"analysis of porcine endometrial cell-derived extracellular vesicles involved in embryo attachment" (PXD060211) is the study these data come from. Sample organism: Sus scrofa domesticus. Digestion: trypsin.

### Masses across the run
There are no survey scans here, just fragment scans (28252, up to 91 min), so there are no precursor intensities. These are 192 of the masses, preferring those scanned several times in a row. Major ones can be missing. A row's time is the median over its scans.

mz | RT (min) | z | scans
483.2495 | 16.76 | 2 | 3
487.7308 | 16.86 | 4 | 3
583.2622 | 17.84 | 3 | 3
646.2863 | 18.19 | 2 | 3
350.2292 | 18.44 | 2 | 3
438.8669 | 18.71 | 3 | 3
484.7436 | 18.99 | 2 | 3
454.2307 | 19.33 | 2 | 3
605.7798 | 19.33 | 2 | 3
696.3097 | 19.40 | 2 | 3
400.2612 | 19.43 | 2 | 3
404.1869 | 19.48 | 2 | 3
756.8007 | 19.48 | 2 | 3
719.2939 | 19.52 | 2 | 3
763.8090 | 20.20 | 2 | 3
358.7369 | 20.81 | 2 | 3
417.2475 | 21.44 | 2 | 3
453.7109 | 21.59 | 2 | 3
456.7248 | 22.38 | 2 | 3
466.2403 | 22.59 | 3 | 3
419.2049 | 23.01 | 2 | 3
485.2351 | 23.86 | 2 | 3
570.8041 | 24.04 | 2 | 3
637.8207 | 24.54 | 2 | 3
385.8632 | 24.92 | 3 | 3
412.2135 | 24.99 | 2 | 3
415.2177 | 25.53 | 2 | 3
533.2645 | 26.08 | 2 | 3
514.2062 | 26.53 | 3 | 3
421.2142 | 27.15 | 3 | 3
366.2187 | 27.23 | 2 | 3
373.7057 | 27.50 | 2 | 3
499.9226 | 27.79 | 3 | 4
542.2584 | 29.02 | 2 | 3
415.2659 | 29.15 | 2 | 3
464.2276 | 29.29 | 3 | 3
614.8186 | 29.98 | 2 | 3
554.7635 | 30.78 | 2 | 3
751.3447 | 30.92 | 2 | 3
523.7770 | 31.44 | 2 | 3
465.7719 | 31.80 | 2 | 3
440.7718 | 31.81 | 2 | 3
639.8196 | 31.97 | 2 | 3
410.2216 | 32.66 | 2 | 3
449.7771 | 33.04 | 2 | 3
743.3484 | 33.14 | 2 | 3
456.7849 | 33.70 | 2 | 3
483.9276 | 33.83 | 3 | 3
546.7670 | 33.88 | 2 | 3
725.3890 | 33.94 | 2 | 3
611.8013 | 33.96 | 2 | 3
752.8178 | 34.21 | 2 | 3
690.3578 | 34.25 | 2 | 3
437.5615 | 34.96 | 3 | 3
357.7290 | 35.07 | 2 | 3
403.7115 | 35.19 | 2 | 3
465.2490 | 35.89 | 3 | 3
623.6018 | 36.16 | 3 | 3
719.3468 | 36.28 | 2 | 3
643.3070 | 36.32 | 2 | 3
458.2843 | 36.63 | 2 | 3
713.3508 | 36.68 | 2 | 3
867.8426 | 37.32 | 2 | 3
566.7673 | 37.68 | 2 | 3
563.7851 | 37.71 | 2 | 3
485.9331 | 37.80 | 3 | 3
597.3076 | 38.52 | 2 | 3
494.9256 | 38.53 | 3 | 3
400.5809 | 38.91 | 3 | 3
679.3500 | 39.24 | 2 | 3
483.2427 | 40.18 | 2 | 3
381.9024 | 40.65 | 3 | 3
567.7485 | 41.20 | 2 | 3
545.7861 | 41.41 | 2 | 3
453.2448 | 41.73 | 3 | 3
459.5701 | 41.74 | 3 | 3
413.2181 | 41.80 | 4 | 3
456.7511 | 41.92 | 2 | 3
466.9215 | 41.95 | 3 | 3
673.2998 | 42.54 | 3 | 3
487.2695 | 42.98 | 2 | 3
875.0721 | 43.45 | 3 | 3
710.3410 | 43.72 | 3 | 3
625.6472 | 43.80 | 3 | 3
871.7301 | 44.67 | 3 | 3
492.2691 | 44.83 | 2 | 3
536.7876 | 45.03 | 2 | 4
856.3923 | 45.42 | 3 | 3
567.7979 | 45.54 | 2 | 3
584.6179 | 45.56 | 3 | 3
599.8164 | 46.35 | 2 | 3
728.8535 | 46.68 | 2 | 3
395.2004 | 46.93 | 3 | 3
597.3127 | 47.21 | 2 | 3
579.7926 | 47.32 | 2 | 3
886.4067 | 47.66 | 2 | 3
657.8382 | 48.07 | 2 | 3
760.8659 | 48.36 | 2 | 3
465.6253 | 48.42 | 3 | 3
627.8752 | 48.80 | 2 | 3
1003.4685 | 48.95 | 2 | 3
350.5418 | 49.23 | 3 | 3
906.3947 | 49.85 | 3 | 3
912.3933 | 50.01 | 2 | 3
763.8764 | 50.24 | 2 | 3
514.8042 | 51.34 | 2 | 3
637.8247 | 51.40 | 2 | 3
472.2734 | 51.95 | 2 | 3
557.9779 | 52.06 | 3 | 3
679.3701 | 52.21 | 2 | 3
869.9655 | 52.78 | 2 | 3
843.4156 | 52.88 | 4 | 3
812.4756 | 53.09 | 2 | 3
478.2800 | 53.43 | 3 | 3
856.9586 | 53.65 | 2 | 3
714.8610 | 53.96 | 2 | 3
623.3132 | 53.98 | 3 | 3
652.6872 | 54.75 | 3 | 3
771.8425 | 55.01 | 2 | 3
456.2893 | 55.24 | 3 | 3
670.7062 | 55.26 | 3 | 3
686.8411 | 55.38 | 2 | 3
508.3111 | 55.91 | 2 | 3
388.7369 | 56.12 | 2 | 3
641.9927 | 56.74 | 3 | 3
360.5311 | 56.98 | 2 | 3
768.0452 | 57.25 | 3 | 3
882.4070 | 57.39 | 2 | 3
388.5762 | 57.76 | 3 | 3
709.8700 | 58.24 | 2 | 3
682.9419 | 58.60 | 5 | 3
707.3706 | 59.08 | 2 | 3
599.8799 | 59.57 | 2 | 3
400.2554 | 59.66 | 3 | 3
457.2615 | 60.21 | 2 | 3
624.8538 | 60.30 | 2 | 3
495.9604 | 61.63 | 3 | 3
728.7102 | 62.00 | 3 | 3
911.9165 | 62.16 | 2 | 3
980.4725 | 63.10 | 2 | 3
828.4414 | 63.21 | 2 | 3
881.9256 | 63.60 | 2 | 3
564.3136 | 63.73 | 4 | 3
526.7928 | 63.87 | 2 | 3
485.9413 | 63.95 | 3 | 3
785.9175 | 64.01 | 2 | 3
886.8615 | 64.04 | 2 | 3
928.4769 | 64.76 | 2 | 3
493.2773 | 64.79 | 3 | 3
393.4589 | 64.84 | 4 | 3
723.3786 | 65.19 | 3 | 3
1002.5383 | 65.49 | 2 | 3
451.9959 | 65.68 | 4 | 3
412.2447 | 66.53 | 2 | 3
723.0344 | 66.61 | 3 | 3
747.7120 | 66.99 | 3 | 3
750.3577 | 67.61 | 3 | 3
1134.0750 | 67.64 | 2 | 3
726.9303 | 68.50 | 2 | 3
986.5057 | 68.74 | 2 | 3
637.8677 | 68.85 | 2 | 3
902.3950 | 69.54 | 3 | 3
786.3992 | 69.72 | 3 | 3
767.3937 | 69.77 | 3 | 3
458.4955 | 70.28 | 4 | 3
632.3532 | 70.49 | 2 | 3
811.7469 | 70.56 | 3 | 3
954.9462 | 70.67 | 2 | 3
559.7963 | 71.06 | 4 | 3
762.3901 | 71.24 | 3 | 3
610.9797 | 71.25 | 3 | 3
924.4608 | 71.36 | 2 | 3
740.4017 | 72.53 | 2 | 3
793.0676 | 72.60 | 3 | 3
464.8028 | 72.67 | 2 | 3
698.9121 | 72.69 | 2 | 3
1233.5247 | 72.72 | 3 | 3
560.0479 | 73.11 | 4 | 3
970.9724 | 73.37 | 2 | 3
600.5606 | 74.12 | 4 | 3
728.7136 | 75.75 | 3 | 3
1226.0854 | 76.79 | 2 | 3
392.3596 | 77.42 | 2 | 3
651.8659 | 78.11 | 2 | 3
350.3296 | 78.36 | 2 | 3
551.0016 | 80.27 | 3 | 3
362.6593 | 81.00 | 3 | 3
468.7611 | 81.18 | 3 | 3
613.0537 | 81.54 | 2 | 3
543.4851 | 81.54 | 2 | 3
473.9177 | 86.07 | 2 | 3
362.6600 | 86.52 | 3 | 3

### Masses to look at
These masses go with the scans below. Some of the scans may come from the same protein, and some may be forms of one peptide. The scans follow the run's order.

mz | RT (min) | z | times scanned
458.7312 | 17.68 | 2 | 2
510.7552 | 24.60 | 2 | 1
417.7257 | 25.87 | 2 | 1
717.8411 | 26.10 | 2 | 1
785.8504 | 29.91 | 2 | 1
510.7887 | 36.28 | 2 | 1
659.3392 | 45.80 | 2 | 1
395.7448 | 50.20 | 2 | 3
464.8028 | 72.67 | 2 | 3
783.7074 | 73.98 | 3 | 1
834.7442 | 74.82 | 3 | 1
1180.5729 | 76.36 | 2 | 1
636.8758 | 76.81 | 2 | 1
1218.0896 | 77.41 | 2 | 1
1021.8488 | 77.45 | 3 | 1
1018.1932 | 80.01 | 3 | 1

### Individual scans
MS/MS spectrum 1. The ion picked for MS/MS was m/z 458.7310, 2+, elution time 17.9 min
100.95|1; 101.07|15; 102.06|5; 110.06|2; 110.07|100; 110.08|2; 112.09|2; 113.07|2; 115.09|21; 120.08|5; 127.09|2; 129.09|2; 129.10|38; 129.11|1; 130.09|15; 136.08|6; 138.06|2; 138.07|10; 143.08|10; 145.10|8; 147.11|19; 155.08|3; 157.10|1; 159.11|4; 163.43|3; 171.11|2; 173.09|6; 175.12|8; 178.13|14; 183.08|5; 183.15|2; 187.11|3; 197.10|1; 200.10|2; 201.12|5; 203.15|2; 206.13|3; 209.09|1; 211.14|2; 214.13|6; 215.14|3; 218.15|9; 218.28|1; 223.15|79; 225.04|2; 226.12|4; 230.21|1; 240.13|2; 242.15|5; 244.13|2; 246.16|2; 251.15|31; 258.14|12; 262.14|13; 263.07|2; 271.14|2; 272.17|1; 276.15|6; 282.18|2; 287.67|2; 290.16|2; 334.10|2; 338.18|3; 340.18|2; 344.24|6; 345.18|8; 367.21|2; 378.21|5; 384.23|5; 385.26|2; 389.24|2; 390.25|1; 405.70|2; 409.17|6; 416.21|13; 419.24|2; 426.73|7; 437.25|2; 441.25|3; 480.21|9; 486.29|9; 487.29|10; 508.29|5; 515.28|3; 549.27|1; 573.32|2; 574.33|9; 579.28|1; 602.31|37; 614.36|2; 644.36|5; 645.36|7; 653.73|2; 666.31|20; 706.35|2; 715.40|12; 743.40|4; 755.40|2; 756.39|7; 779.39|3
Identified fragments:
- 147.11: y1
- 262.14: y2
- 409.17: y3
- 480.21: y4
- 579.28: y5
- 666.31: y6
- 779.39: y7
- 251.15: b2
- 338.18: b3
- 437.25: b4
- 508.29: b5
- 129.10: y1-H2O
- 130.09: y1-NH3
- 244.13: y2-H2O
- 345.18: y3-CH4SO
- 416.21: y4-CH4SO
- 515.28: y5-CH4SO
- 602.31: y6-CH4SO
- 419.24: b4-H2O
- 706.35: b7-CH4SO
- 223.15: a2
- 426.73: precursor-CH4SO++
- 159.11: internal SV-CO
- 171.11: internal VA
- 187.11: internal SV
- 201.12: internal IS
- 240.13: internal SVA-H2O
- 258.14: internal SVA
- 263.07: internal M(+15.99)D
- 334.10: internal AM(+15.99)D
- 110.07: immonium H
Ranking: {"HISVAM(+15.99)DK": "confident, 99%"}
Protein: Beta-1,4-galactosyltransferase (A0A8D0X4M0)
Looks chimeric with: AAQASPLEK [z=2] - b2 143.08, b3 271.14, y2 276.15, y3 389.24, y4 486.29, y5 573.32, y6 644.36

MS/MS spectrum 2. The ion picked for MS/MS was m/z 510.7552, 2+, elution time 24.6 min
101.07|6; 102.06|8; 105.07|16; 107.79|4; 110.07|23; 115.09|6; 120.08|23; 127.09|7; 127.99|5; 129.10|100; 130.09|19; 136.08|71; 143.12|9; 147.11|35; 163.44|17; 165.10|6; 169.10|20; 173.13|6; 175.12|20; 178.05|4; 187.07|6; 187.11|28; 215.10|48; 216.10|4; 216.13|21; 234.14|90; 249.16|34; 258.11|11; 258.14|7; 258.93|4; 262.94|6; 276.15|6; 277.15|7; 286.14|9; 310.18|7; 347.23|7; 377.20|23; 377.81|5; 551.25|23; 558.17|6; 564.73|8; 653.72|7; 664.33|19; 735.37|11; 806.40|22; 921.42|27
Identified fragments:
- 147.11: y1
- 276.15: y2
- 377.20: y3
- 551.25: y4
- 664.33: y5
- 735.37: y6
- 806.40: y7
- 921.42: y8
- 215.10: b2
- 286.14: b3
- 129.10: y1-H2O
- 130.09: y1-NH3
- 187.11: a2
- 258.14: a3
- 258.11: internal DAA
- 102.06: immonium E
Ranking: {"VDAALC[+71.0371]TEK": "fairly confident, 90%"}
Protein: Hemopexin (HPX, P50828)

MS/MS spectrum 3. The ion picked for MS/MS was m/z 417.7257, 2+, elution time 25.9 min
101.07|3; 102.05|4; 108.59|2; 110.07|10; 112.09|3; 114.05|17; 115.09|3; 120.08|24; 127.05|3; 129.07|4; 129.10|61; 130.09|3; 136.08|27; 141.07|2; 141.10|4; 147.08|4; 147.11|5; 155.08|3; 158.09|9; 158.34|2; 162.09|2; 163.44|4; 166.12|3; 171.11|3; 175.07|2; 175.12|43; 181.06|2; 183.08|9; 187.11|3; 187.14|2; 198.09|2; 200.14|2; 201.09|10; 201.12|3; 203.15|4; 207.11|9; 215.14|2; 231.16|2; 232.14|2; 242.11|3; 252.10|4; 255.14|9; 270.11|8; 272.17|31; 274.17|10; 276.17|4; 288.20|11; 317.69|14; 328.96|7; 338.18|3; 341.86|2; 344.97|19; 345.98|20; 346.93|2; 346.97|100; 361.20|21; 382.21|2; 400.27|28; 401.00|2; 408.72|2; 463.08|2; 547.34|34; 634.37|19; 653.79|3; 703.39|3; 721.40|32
Identified fragments:
- 175.12: y1
- 272.17: y2
- 400.27: y3
- 547.34: y4
- 274.17: y4++
- 634.37: y5
- 317.69: y5++
- 721.40: y6
- 361.20: y6++
- 114.05: b1
- 201.09: b2
- 158.09: y1-NH3
- 255.14: y2-NH3
- 703.39: y6-H2O
- 183.08: b2-H2O
- 270.11: b3-H2O
- 408.72: precursor-H2O++
- 147.08: internal SS-CO
- 175.07: internal SS
- 276.17: internal FK
- 112.09: immonium R-NH3
- 120.08: immonium F
Ranking: {"(+42.01)-ASSFKPR": "confident, 99%"}
Protein: Na(+)/H(+) exchange regulatory cofactor NHE-RF3 (PDZK1, A0A4X1SL02)

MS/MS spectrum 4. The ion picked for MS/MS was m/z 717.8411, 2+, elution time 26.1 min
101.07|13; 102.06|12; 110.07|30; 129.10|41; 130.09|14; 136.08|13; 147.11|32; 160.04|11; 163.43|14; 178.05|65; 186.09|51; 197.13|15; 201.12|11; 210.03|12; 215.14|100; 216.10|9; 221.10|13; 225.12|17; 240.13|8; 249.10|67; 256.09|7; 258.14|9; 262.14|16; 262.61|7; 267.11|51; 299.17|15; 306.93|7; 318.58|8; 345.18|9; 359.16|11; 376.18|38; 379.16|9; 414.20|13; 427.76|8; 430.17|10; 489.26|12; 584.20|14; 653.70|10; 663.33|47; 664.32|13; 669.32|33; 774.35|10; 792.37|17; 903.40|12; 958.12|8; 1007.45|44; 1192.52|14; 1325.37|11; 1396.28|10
Identified fragments:
- 147.11: y1
- 262.14: y2
- 376.18: y3
- 489.26: y4
- 663.33: y6
- 792.37: y7
- 1007.45: y9
- 1192.52: y11
- 129.10: y1-H2O
- 130.09: y1-NH3
- 359.16: y3-NH3
- 774.35: y7-H2O
- 903.40: y8-NH3
- 225.12: b2-H2O
- 102.06: a1
- 215.14: a2
- 299.17: internal LGQ
- 101.07: immonium Q
Ranking: {"ELGQSQESSLNDK": "confident, 99%"}
Protein: Na(+)/H(+) exchange regulatory cofactor NHE-RF3 (PDZK1, A0A4X1SL02)

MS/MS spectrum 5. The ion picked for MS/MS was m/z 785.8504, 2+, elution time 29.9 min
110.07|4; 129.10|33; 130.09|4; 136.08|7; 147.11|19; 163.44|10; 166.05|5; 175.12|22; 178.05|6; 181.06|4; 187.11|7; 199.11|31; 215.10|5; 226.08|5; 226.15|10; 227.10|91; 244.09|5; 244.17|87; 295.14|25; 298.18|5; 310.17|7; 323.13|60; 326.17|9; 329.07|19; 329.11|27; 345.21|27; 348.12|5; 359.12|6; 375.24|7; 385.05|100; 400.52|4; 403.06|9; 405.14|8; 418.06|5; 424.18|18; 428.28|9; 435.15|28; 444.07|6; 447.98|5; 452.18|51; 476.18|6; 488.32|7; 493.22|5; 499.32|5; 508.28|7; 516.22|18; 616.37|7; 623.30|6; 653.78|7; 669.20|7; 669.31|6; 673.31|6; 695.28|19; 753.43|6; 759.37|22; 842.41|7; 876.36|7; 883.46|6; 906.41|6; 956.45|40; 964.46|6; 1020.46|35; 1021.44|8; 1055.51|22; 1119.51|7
Identified fragments:
- 147.11: y1
- 244.17: y2
- 345.21: y3
- 508.28: y4
- 759.37: y7
- 906.41: y8
- 1020.46: y9
- 1119.51: y10
- 673.31: y12++
- 226.08: b2
- 323.13: b3
- 452.18: b4
- 129.10: y1-H2O
- 130.09: y1-NH3
- 226.15: y2-H2O
- 842.41: y8-CH4SO
- 956.45: y9-CH4SO
- 435.15: b4-NH3
- 295.14: a3
- 424.18: a4
- 326.17: internal PEV
- 110.07: immonium H
- 136.08: immonium Y
Ranking: {"(-17.03)-QNPEVNM(+15.99)GGHYTPK": "confident, 99%"}
Protein: Beta-1,4-galactosyltransferase (A0A8D0X4M0)

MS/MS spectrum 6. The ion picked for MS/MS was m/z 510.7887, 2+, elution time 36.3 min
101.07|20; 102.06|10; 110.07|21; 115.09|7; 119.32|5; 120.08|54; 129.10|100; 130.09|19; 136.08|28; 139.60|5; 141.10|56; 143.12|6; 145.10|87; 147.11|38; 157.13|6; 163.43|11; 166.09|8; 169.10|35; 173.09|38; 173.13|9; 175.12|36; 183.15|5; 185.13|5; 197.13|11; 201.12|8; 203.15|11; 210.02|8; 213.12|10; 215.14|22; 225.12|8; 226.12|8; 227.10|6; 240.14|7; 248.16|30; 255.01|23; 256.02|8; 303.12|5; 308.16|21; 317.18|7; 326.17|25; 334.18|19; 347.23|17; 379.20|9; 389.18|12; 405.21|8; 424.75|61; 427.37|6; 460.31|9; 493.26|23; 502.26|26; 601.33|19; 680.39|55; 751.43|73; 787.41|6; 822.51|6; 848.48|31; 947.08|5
Identified fragments:
- 147.11: y1
- 248.16: y2
- 347.23: y3
- 460.31: y4
- 680.39: y6
- 751.43: y7
- 848.48: y8
- 424.75: y8++
- 173.09: b2
- 129.10: y1-H2O
- 130.09: y1-NH3
- 145.10: a2
- 141.10: internal AP-CO
- 169.10: internal AP
- 173.13: internal VT-CO
- 201.12: internal VT
- 226.12: internal PAG
- 240.14: internal APA
- 334.18: internal GYL
- 389.18: internal PAGY
- 405.21: internal AGYL
- 502.26: internal PAGYL
- 601.33: internal PAGYLV
- 136.08: immonium Y
Ranking: {"TAPAGYLVTK": "confident, 99%"}
Protein: Protocadherin alpha subfamily C, 2 (PCDHAC2, A0A287AAX1)

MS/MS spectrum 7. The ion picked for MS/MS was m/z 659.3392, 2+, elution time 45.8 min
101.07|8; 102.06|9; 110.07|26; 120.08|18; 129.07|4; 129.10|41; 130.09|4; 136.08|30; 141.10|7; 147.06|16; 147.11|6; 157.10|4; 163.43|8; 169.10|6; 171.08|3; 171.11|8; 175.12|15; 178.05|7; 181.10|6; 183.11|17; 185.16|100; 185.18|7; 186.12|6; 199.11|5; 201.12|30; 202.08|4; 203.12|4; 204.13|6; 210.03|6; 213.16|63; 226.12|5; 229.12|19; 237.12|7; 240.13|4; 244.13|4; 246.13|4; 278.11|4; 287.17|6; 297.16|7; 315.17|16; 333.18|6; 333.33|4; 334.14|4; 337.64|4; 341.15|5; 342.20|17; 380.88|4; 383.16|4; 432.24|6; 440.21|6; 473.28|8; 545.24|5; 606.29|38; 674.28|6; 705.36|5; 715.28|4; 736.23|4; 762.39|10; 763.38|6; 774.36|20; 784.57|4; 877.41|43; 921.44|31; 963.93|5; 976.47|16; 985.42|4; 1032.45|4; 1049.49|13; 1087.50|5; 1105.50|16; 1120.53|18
Identified fragments:
- 147.11: y1
- 204.13: y2
- 333.18: y3
- 432.24: y4
- 606.29: y5
- 705.36: y6
- 762.39: y7
- 877.41: y8
- 976.47: y9
- 1105.50: y10
- 213.16: b2
- 342.20: b3
- 129.10: y1-H2O
- 130.09: y1-NH3
- 186.12: y2-H2O
- 315.17: y3-H2O
- 1087.50: y10-H2O
- 185.16: a2
- 157.10: internal GV
- 201.12: internal VE-CO
- 229.12: internal VE
- 102.06: immonium E
Ranking: {"IVEVN[+0.9840]GVC[+71.0371]VEGK": "fairly confident, 90%"}
Protein: Na(+)/H(+) exchange regulatory cofactor NHE-RF1 (A0A480M1R3)

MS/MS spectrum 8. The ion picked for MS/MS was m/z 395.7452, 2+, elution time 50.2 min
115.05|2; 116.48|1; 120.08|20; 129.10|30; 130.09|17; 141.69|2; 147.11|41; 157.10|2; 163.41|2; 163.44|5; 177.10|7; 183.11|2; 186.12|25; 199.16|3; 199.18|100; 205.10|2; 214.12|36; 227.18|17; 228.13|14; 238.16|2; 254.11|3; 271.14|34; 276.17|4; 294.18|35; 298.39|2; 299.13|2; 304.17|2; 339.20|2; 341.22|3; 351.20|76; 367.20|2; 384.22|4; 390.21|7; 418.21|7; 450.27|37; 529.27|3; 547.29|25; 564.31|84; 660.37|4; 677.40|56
Identified fragments:
- 147.11: y1
- 294.18: y2
- 351.20: y3
- 450.27: y4
- 564.31: y5
- 677.40: y6
- 227.18: b2
- 341.22: b3
- 129.10: y1-H2O
- 130.09: y1-NH3
- 276.17: y2-H2O
- 547.29: y5-NH3
- 660.37: y6-NH3
- 199.18: a2
- 157.10: internal VG
- 177.10: internal GF-CO
- 186.12: internal NV-CO
- 205.10: internal GF
- 214.12: internal NV
- 228.13: internal LN
- 271.14: internal NVG
- 304.17: internal VGF
- 384.22: internal LNVG
- 418.21: internal NVGF
- 120.08: immonium F
Ranking: {"LLNVGFK": "confident, 99%"}
Protein: Beta-1,4-galactosyltransferase (A0A8D0X4M0)

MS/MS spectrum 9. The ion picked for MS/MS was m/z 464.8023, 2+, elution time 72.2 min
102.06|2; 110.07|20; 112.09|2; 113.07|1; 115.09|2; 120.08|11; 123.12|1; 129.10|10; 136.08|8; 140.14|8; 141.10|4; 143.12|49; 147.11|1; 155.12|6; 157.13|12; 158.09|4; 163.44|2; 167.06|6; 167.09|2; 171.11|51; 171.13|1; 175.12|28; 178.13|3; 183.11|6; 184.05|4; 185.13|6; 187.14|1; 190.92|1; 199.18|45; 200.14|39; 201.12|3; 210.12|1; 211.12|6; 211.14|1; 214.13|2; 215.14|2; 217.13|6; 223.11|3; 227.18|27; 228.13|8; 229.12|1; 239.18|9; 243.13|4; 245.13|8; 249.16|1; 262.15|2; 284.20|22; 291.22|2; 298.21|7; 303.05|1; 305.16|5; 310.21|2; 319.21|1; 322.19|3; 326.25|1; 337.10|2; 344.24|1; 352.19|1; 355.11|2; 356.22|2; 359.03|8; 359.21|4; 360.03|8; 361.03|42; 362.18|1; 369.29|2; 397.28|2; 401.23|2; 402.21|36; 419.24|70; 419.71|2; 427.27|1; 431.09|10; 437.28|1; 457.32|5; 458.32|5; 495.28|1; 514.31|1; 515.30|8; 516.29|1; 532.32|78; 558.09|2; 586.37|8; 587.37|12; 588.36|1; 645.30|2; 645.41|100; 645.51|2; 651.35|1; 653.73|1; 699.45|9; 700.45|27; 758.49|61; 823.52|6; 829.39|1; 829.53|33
Identified fragments:
- 175.12: y1
- 322.19: y2
- 419.24: y3
- 532.32: y4
- 645.41: y5
- 758.49: y6
- 829.53: y7
- 171.11: b2
- 284.20: b3
- 397.28: b4
- 158.09: y1-NH3
- 305.16: y2-NH3
- 401.23: y3-H2O
- 402.21: y3-NH3
- 514.31: y4-H2O
- 515.30: y4-NH3
- 143.12: a2
- 369.29: a4
- 157.13: internal AI-CO
- 185.13: internal AI
- 199.18: internal II-CO
- 217.13: internal PF-CO
- 227.18: internal II
- 245.13: internal PF
- 298.21: internal AII
- 112.09: immonium R-NH3
- 120.08: immonium F
Ranking: {"VAIIIPFR": "confident, 99%"}
Protein: Beta-1,4-galactosyltransferase (A0A8D0X4M0)

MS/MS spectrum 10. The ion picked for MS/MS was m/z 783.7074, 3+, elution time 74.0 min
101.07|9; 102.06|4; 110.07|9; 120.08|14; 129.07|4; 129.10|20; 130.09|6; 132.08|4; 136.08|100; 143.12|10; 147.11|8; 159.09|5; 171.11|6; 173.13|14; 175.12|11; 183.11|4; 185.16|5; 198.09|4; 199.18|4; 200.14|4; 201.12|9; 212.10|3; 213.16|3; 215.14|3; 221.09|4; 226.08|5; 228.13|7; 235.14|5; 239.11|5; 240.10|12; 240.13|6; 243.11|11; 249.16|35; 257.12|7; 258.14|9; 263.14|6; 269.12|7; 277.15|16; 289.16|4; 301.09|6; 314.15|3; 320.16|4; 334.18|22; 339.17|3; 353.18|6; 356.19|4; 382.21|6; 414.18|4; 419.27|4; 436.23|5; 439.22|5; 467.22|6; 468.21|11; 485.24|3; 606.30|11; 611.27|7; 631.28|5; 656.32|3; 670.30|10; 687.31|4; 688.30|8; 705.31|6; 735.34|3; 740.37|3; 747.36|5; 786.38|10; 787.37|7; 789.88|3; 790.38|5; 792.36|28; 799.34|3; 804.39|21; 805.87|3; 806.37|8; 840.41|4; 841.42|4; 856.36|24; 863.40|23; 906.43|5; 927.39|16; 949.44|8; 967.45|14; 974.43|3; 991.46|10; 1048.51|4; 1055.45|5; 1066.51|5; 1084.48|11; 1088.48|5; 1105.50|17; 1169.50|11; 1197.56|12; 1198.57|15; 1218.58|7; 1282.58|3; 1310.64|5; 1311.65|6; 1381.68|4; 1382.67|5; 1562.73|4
Identified fragments:
- 175.12: y1
- 289.16: y2
- 436.23: y3
- 670.30: y5
- 799.34: y6
- 856.36: y7
- 927.39: y8
- 1055.45: y9
- 1169.50: y10
- 1282.58: y11
- 257.12: b2
- 485.24: b4
- 705.31: b6
- 804.39: b7
- 967.45: b8
- 1066.51: b9
- 606.30: y5-CH4SO
- 735.34: y6-CH4SO
- 792.36: y7-CH4SO
- 863.40: y8-CH4SO
- 1105.50: y10-CH4SO
- 1218.58: y11-CH4SO
- 239.11: b2-H2O
- 240.10: b2-NH3
- 353.18: b3-NH3
- 467.22: b4-H2O
- 468.21: b4-NH3
- 631.28: b5-NH3
- 687.31: b6-H2O
- 688.30: b6-NH3
- 786.38: b7-H2O
- 787.37: b7-NH3
- 949.44: b8-H2O
- 1048.51: b9-H2O
- 101.07: a1
- 129.07: internal AG
- 185.16: internal VI-CO
- 200.14: internal IN-CO
- 213.16: internal VI
- 221.09: internal YG
- 228.13: internal IN
- 235.14: internal VY-CO
- 243.11: internal NQ
- 263.14: internal VY
- 314.15: internal NQA
- 320.16: internal YGV
- 356.19: internal INQ
- 102.06: immonium E
- 120.08: immonium F
- 136.08: immonium Y
Ranking: {"QQLDYGVYVINQAGESM(+15.99)FNR with an M+1 precursor": "confident, 99%"}
Protein: Beta-1,4-galactosyltransferase (A0A8D0X4M0)

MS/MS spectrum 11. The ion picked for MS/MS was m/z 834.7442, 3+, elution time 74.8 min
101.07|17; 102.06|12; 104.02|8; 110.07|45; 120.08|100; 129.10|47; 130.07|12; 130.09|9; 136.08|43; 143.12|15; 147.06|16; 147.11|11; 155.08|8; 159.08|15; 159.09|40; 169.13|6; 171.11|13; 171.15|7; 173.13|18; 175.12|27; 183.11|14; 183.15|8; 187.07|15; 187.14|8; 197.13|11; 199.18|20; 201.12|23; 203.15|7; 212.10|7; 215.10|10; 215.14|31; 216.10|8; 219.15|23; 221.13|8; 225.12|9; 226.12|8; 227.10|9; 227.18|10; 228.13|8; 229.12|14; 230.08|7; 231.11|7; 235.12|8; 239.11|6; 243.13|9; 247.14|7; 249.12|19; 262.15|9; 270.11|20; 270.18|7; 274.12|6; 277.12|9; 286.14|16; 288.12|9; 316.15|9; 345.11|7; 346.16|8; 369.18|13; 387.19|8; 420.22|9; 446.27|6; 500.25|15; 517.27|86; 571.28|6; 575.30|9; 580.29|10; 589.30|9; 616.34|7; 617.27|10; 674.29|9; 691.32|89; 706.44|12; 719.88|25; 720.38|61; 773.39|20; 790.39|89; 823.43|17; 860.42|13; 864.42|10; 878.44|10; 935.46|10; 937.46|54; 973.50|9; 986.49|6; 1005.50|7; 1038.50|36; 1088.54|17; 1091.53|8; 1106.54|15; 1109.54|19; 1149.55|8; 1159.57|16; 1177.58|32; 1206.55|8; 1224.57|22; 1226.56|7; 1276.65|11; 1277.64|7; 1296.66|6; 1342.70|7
Identified fragments:
- 175.12: y1
- 262.15: y2
- 420.22: y4
- 517.27: y5
- 691.32: y6
- 346.16: y6++
- 790.39: y7
- 937.46: y8
- 1038.50: y9
- 1109.54: y10
- 1224.57: y11
- 243.13: b2
- 387.19: b4
- 878.44: b9
- 1106.54: b11
- 1177.58: b12
- 589.30: b12++
- 1276.65: b13
- 500.25: y5-NH3
- 674.29: y6-NH3
- 1091.53: y10-H2O
- 1206.55: y11-H2O
- 225.12: b2-H2O
- 369.18: b4-H2O
- 773.39: b8-H2O
- 860.42: b9-H2O
- 973.50: b10-H2O
- 1088.54: b11-H2O
- 1159.57: b12-H2O
- 580.29: b12-H2O++
- 102.06: a1
- 215.14: a2
- 143.12: internal LG-CO
- 155.08: internal PG
- 159.08: internal GT
- 171.11: internal LG
- 173.13: internal IS-CO
- 183.11: internal IS-H2O
- 187.07: internal DA
- 201.12: internal IS
- 215.10: internal VD
- 219.15: internal FV-CO
- 221.13: internal TF-CO
- 229.12: internal LD
- 231.11: internal TF-H2O
- 247.14: internal FV
- 249.12: internal TF
- 270.11: internal DAT-H2O
- 274.12: internal VC[+71.0371]
- 286.14: internal DAV
- 288.12: internal DAT
- 316.15: internal SLD
- 110.07: immonium H
- 120.08: immonium F
Ranking: {"ELGSPHGISLDAVDATFVC[+71.0371]PGTSR with an M+2 precursor": "fairly confident, 90%"}
Protein: Hemopexin (HPX, P50828)

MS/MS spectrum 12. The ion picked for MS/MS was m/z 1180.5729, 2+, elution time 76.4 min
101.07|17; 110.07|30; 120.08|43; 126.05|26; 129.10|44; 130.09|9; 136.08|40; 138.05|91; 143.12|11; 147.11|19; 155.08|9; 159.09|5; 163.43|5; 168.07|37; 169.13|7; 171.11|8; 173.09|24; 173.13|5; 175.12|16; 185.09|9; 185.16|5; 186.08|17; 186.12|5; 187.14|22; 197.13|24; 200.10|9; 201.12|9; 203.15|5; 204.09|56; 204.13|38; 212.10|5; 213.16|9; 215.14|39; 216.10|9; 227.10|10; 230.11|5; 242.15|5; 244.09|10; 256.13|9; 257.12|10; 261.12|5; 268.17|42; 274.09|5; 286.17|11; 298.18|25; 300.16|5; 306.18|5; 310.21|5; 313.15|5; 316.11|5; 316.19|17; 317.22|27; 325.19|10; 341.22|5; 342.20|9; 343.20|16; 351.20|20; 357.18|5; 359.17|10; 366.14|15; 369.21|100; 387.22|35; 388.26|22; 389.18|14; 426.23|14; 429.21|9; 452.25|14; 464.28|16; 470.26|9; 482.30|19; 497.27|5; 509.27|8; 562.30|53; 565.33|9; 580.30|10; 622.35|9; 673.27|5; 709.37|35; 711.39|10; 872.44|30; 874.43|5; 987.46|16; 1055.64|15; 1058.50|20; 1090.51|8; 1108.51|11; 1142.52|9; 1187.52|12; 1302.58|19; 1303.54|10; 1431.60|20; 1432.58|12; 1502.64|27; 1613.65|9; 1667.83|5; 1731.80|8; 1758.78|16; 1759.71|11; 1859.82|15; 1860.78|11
Identified fragments:
- 147.11: y1
- 204.13: y2
- 317.22: y3
- 388.26: y4
- 562.30: y5
- 709.37: y6
- 872.44: y7
- 987.46: y8
- 1058.50: y9
- 1302.58: y11
- 1431.60: y12
- 1502.64: y13
- 1758.78: y16
- 1859.82: y17
- 173.09: b2
- 286.17: b3
- 387.22: b4
- 129.10: y1-H2O
- 130.09: y1-NH3
- 186.12: y2-H2O
- 155.08: b2-H2O
- 268.17: b3-H2O
- 369.21: b4-H2O
- 482.30: b5-H2O
- 711.39: b8-H2O
- 143.12: internal LG-CO
- 171.11: internal LG
- 187.14: internal TL-CO
- 197.13: internal TL-H2O
- 200.10: internal AQ
- 212.10: internal TGA-H2O
- 215.14: internal TL
- 230.11: internal TGA
- 242.15: internal ALG
- 257.12: internal GAQ
- 298.18: internal TLT-H2O
- 316.11: internal AED
- 316.19: internal TLT
- 343.20: internal ITGA
- 359.17: internal C[+71.0371]AL
- 101.07: immonium Q
- 120.08: immonium F
- 136.08: immonium Y
Ranking: {"ATLTITGAQAEDEADYFC[+71.0371]ALGK with an M+1 precursor": "fairly confident, 90%"}
Protein: a variant or close relative of Ig-like domain-containing protein (A0A8D0YX64)

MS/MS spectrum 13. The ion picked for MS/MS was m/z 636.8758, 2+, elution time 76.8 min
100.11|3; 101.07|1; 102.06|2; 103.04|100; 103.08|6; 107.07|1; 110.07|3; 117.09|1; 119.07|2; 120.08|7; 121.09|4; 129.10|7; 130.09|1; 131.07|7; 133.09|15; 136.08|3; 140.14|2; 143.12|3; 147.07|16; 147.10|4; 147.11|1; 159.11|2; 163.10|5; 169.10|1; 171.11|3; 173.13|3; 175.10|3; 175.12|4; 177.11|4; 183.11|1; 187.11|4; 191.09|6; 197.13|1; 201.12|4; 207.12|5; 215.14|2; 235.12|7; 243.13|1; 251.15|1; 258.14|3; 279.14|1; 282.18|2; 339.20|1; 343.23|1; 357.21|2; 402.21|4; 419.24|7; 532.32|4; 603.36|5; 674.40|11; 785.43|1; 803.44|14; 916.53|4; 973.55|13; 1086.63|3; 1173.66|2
Identified fragments:
- 175.12: y1
- 419.24: y3
- 532.32: y4
- 603.36: y5
- 674.40: y6
- 803.44: y7
- 916.53: y8
- 973.55: y9
- 1086.63: y10
- 1173.66: y11
- 187.11: b2
- 357.21: b4
- 402.21: y3-NH3
- 785.43: y7-H2O
- 169.10: b2-H2O
- 282.18: b3-H2O
- 339.20: b4-H2O
- 159.11: a2
- 258.14: internal SLG
- 102.06: immonium E
- 120.08: immonium F
Ranking: {"VSLGLEAALPFR": "fairly confident, 90%"}
Protein: Protocadherin alpha subfamily C, 2 (PCDHAC2, A0A287AAX1)

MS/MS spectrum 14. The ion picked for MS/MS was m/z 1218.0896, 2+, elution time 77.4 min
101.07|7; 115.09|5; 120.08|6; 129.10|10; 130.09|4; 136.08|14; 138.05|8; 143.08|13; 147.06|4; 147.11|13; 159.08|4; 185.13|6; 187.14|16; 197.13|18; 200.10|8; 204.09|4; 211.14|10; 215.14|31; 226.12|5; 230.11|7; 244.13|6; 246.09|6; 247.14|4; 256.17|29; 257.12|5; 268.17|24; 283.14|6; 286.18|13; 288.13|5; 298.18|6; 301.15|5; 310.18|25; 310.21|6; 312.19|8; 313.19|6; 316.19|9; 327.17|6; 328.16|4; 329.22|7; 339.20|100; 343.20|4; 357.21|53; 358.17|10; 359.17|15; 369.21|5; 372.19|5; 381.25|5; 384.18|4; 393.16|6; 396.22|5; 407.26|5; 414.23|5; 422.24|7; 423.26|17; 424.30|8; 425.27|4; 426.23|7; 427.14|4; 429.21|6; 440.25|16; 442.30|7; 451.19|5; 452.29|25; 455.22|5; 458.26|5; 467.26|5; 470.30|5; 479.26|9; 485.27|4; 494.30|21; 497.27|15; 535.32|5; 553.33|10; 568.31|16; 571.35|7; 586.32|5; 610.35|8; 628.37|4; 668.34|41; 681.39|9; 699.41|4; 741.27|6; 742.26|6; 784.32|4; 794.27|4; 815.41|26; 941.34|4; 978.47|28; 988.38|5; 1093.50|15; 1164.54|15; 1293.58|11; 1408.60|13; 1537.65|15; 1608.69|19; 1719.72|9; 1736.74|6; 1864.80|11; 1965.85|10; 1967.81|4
Identified fragments:
- 147.11: y1
- 310.18: y2
- 423.26: y3
- 494.30: y4
- 668.34: y5
- 815.41: y6
- 978.47: y7
- 1093.50: y8
- 1164.54: y9
- 1293.58: y10
- 1408.60: y11
- 1537.65: y12
- 1608.69: y13
- 1736.74: y14
- 1864.80: y16
- 1965.85: y17
- 143.08: b2
- 256.17: b3
- 357.21: b4
- 470.30: b5
- 571.35: b6
- 628.37: b7
- 699.41: b8
- 129.10: y1-H2O
- 130.09: y1-NH3
- 1719.72: y14-NH3
- 339.20: b4-H2O
- 452.29: b5-H2O
- 553.33: b6-H2O
- 610.35: b7-H2O
- 681.39: b8-H2O
- 115.09: a2
- 329.22: a4
- 442.30: a5
- 159.08: internal TG
- 185.13: internal AL
- 187.14: internal LT-CO
- 197.13: internal LT-H2O
- 200.10: internal AQ
- 215.14: internal LT
- 230.11: internal TGA
- 246.09: internal C[+71.0371]A
- 257.12: internal GAQ
- 268.17: internal ALT-H2O
- 286.18: internal ALT
- 298.18: internal TIT-H2O
- 316.19: internal TIT
- 328.16: internal GAQA
- 343.20: internal ITGA
- 358.17: internal TGAQ
- 359.17: internal C[+71.0371]AL
- 393.16: internal FC[+71.0371]A
- 101.07: immonium Q
- 120.08: immonium F
- 136.08: immonium Y
Ranking: {"AALTITGAQAEDEADYFC[+71.0371]ALYK": "fairly confident, 90%"}
Protein: Ig-like domain-containing protein (A0A8D0YX64)

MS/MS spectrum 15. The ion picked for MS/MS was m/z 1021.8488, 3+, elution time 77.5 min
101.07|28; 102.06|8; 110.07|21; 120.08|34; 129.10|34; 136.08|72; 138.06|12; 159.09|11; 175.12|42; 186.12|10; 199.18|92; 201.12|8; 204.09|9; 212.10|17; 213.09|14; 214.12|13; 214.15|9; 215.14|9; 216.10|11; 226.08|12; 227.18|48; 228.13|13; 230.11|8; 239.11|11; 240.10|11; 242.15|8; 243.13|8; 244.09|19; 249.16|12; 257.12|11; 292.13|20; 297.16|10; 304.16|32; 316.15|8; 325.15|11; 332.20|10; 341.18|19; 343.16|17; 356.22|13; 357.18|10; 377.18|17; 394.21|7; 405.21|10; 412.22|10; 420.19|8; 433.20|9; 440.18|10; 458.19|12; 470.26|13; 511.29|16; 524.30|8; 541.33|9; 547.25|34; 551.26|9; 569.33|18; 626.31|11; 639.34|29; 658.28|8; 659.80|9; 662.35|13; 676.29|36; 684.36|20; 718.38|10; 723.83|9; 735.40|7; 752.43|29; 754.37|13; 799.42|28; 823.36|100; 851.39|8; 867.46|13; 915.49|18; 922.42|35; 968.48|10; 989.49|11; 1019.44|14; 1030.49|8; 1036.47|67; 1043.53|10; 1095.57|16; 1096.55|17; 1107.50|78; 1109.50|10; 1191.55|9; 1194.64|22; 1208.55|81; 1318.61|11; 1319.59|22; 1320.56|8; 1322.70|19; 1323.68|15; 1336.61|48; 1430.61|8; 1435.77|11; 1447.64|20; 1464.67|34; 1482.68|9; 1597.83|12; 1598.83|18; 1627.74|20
Identified fragments:
- 175.12: y1
- 304.16: y2
- 433.20: y3
- 547.25: y4
- 676.29: y5
- 823.36: y6
- 922.42: y7
- 1036.47: y8
- 1107.50: y9
- 1208.55: y10
- 1336.61: y11
- 1464.67: y12
- 1627.74: y13
- 227.18: b2
- 356.22: b3
- 470.26: b4
- 569.33: b5
- 684.36: b6
- 1095.57: b10
- 1194.64: b11
- 1322.70: b12
- 1435.77: b13
- 1598.83: b14
- 658.28: y5-H2O
- 1019.44: y8-NH3
- 1318.61: y11-H2O
- 1319.59: y11-NH3
- 659.80: y11-H2O++
- 1447.64: y12-NH3
- 723.83: y12-H2O++
- 199.18: a2
- 541.33: a5
- 186.12: internal NV-CO
- 212.10: internal QT-H2O
- 213.09: internal DP
- 214.12: internal NV
- 214.15: internal QL-CO
- 215.14: internal IE-CO
- 216.10: internal EN-CO
- 226.08: internal EN-H2O
- 228.13: internal VQ
- 230.11: internal QT
- 242.15: internal QL
- 243.13: internal IE
- 244.09: internal EN
- 257.12: internal QQ
- 292.13: internal YQ
- 325.15: internal ENV-H2O
- 341.18: internal PDK
- 343.16: internal ENV
- 357.18: internal IEN
- 405.21: internal QLY
- 412.22: internal PDKA
- 420.19: internal YQQ
- 458.19: internal ENVD
- 511.29: internal PDKAV
- 639.34: internal PDKAVQ
- 101.07: immonium Q
- 102.06: immonium E
- 120.08: immonium F
- 136.08: immonium Y
Ranking: {"LIENVDPDKAVQLYQQTANVFENEER with an M+1 precursor": "confident, 99%"}
Protein: Gamma-soluble NSF attachment protein (A0A8D1I8B4)

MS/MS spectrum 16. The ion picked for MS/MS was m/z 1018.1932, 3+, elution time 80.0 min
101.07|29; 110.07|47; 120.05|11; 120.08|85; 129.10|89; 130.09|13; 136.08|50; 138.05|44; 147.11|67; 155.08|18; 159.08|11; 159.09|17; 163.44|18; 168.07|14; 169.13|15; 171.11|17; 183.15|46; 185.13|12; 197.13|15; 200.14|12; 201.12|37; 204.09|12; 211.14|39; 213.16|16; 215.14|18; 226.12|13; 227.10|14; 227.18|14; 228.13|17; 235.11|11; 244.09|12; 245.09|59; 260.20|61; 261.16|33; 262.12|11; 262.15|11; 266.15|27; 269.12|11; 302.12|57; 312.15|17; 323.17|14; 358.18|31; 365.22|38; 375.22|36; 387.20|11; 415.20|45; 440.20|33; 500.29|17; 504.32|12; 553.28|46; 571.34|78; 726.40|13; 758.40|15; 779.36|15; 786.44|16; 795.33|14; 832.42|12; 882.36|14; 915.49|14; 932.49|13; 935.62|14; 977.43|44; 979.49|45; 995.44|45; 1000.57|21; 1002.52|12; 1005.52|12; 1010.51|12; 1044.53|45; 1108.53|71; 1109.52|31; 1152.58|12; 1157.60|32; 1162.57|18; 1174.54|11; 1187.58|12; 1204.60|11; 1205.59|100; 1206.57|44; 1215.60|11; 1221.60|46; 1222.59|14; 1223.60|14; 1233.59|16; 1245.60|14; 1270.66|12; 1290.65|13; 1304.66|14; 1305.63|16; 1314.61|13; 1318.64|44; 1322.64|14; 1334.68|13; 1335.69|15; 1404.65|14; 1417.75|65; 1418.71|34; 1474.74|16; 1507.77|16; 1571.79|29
Identified fragments:
- 147.11: y1
- 260.20: y2
- 375.22: y3
- 571.34: y5
- 832.42: y7
- 979.49: y8
- 1108.53: y9
- 1221.60: y10
- 1334.68: y11
- 211.14: b2
- 553.28: b5
- 779.36: b7
- 995.44: b9
- 1205.59: b11
- 1318.64: b12
- 1417.75: b13
- 1474.74: b14
- 1571.79: b15
- 129.10: y1-H2O
- 130.09: y1-NH3
- 1044.53: y9-CH4SO
- 1204.60: y10-NH3
- 915.49: y16-H2O++
- 977.43: b9-H2O
- 1187.58: b11-H2O
- 183.15: a2
- 266.15: internal PPA
- 302.12: internal GPM[+15.9949]
- 312.15: internal PVD
- 358.18: internal PM[+15.9949]L
- 415.20: internal GPM[+15.9949]L
- 440.20: internal PPAC[+71.0371]
- 120.08: immonium F
- 1335.69: y11 iso1
Ranking: {"LPPAC[+71.0371]PEESPLLVGPM[+15.9949]LIEFNM[+15.9949]PVDLK": "fairly confident, 90%"}
Protein: Beta-1,4-galactosyltransferase (A0A8D0X4M0)

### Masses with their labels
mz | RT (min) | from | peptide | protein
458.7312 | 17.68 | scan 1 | HISVAM(+15.99)DK | Beta-1,4-galactosyltransferase (A0A8D0X4M0)
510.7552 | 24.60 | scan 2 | VDAALC[+71.0371]TEK | HPX
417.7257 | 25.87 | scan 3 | (+42.01)-ASSFKPR | PDZK1
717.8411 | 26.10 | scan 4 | ELGQSQESSLNDK | PDZK1
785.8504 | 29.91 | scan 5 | (-17.03)-QNPEVNM(+15.99)GGHYTPK | Beta-1,4-galactosyltransferase (A0A8D0X4M0)
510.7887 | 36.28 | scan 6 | TAPAGYLVTK | PCDHAC2
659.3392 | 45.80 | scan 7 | IVEVN[+0.9840]GVC[+71.0371]VEGK | Na(+)/H(+) exchange regulatory cofactor NHE-RF1 (A0A480M1R3)
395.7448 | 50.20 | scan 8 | LLNVGFK | Beta-1,4-galactosyltransferase (A0A8D0X4M0)
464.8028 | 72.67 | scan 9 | VAIIIPFR | Beta-1,4-galactosyltransferase (A0A8D0X4M0)
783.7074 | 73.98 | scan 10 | QQLDYGVYVINQAGESM(+15.99)FNR with an M+1 precursor | Beta-1,4-galactosyltransferase (A0A8D0X4M0)
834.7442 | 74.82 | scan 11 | ELGSPHGISLDAVDATFVC[+71.0371]PGTSR with an M+2 precursor | HPX
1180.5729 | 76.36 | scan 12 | ATLTITGAQAEDEADYFC[+71.0371]ALGK with an M+1 precursor | a variant or close relative of Ig-like domain-containing protein (A0A8D0YX64)
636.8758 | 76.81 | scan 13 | VSLGLEAALPFR | PCDHAC2
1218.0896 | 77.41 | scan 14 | AALTITGAQAEDEADYFC[+71.0371]ALYK | Ig-like domain-containing protein (A0A8D0YX64)
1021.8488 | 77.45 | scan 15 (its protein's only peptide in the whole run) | LIENVDPDKAVQLYQQTANVFENEER with an M+1 precursor | Gamma-soluble NSF attachment protein (A0A8D1I8B4) (rests on one peptide)
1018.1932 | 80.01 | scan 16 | LPPAC[+71.0371]PEESPLLVGPM[+15.9949]LIEFNM[+15.9949]PVDLK | Beta-1,4-galactosyltransferase (A0A8D0X4M0)

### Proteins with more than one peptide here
- Scans 1, 5, 8, 9, 10 and 16: 6 peptides of Beta-1,4-galactosyltransferase (A0A8D0X4M0). These scans cover residues 129-155, 160-173, 181-188, 208-227, 230-236 and 271-278 of its 401 residues.
- Scans 2 and 11: 2 peptides of Hemopexin (HPX, P50828). These scans cover residues 341-364 and 396-404 of its 459 residues.
- Scans 3 and 4: 2 peptides of Na(+)/H(+) exchange regulatory cofactor NHE-RF3 (PDZK1, A0A4X1SL02). These scans cover residues 19-25 and 121-133 of its 533 residues.
- Scans 6 and 13: 2 peptides of Protocadherin alpha subfamily C, 2 (PCDHAC2, A0A287AAX1). These scans cover residues 400-411 and 597-606 of its 1007 residues.
- Scans 12 and 14: 2 peptides of Ig-like domain-containing protein (A0A8D0YX64) or of its close relatives.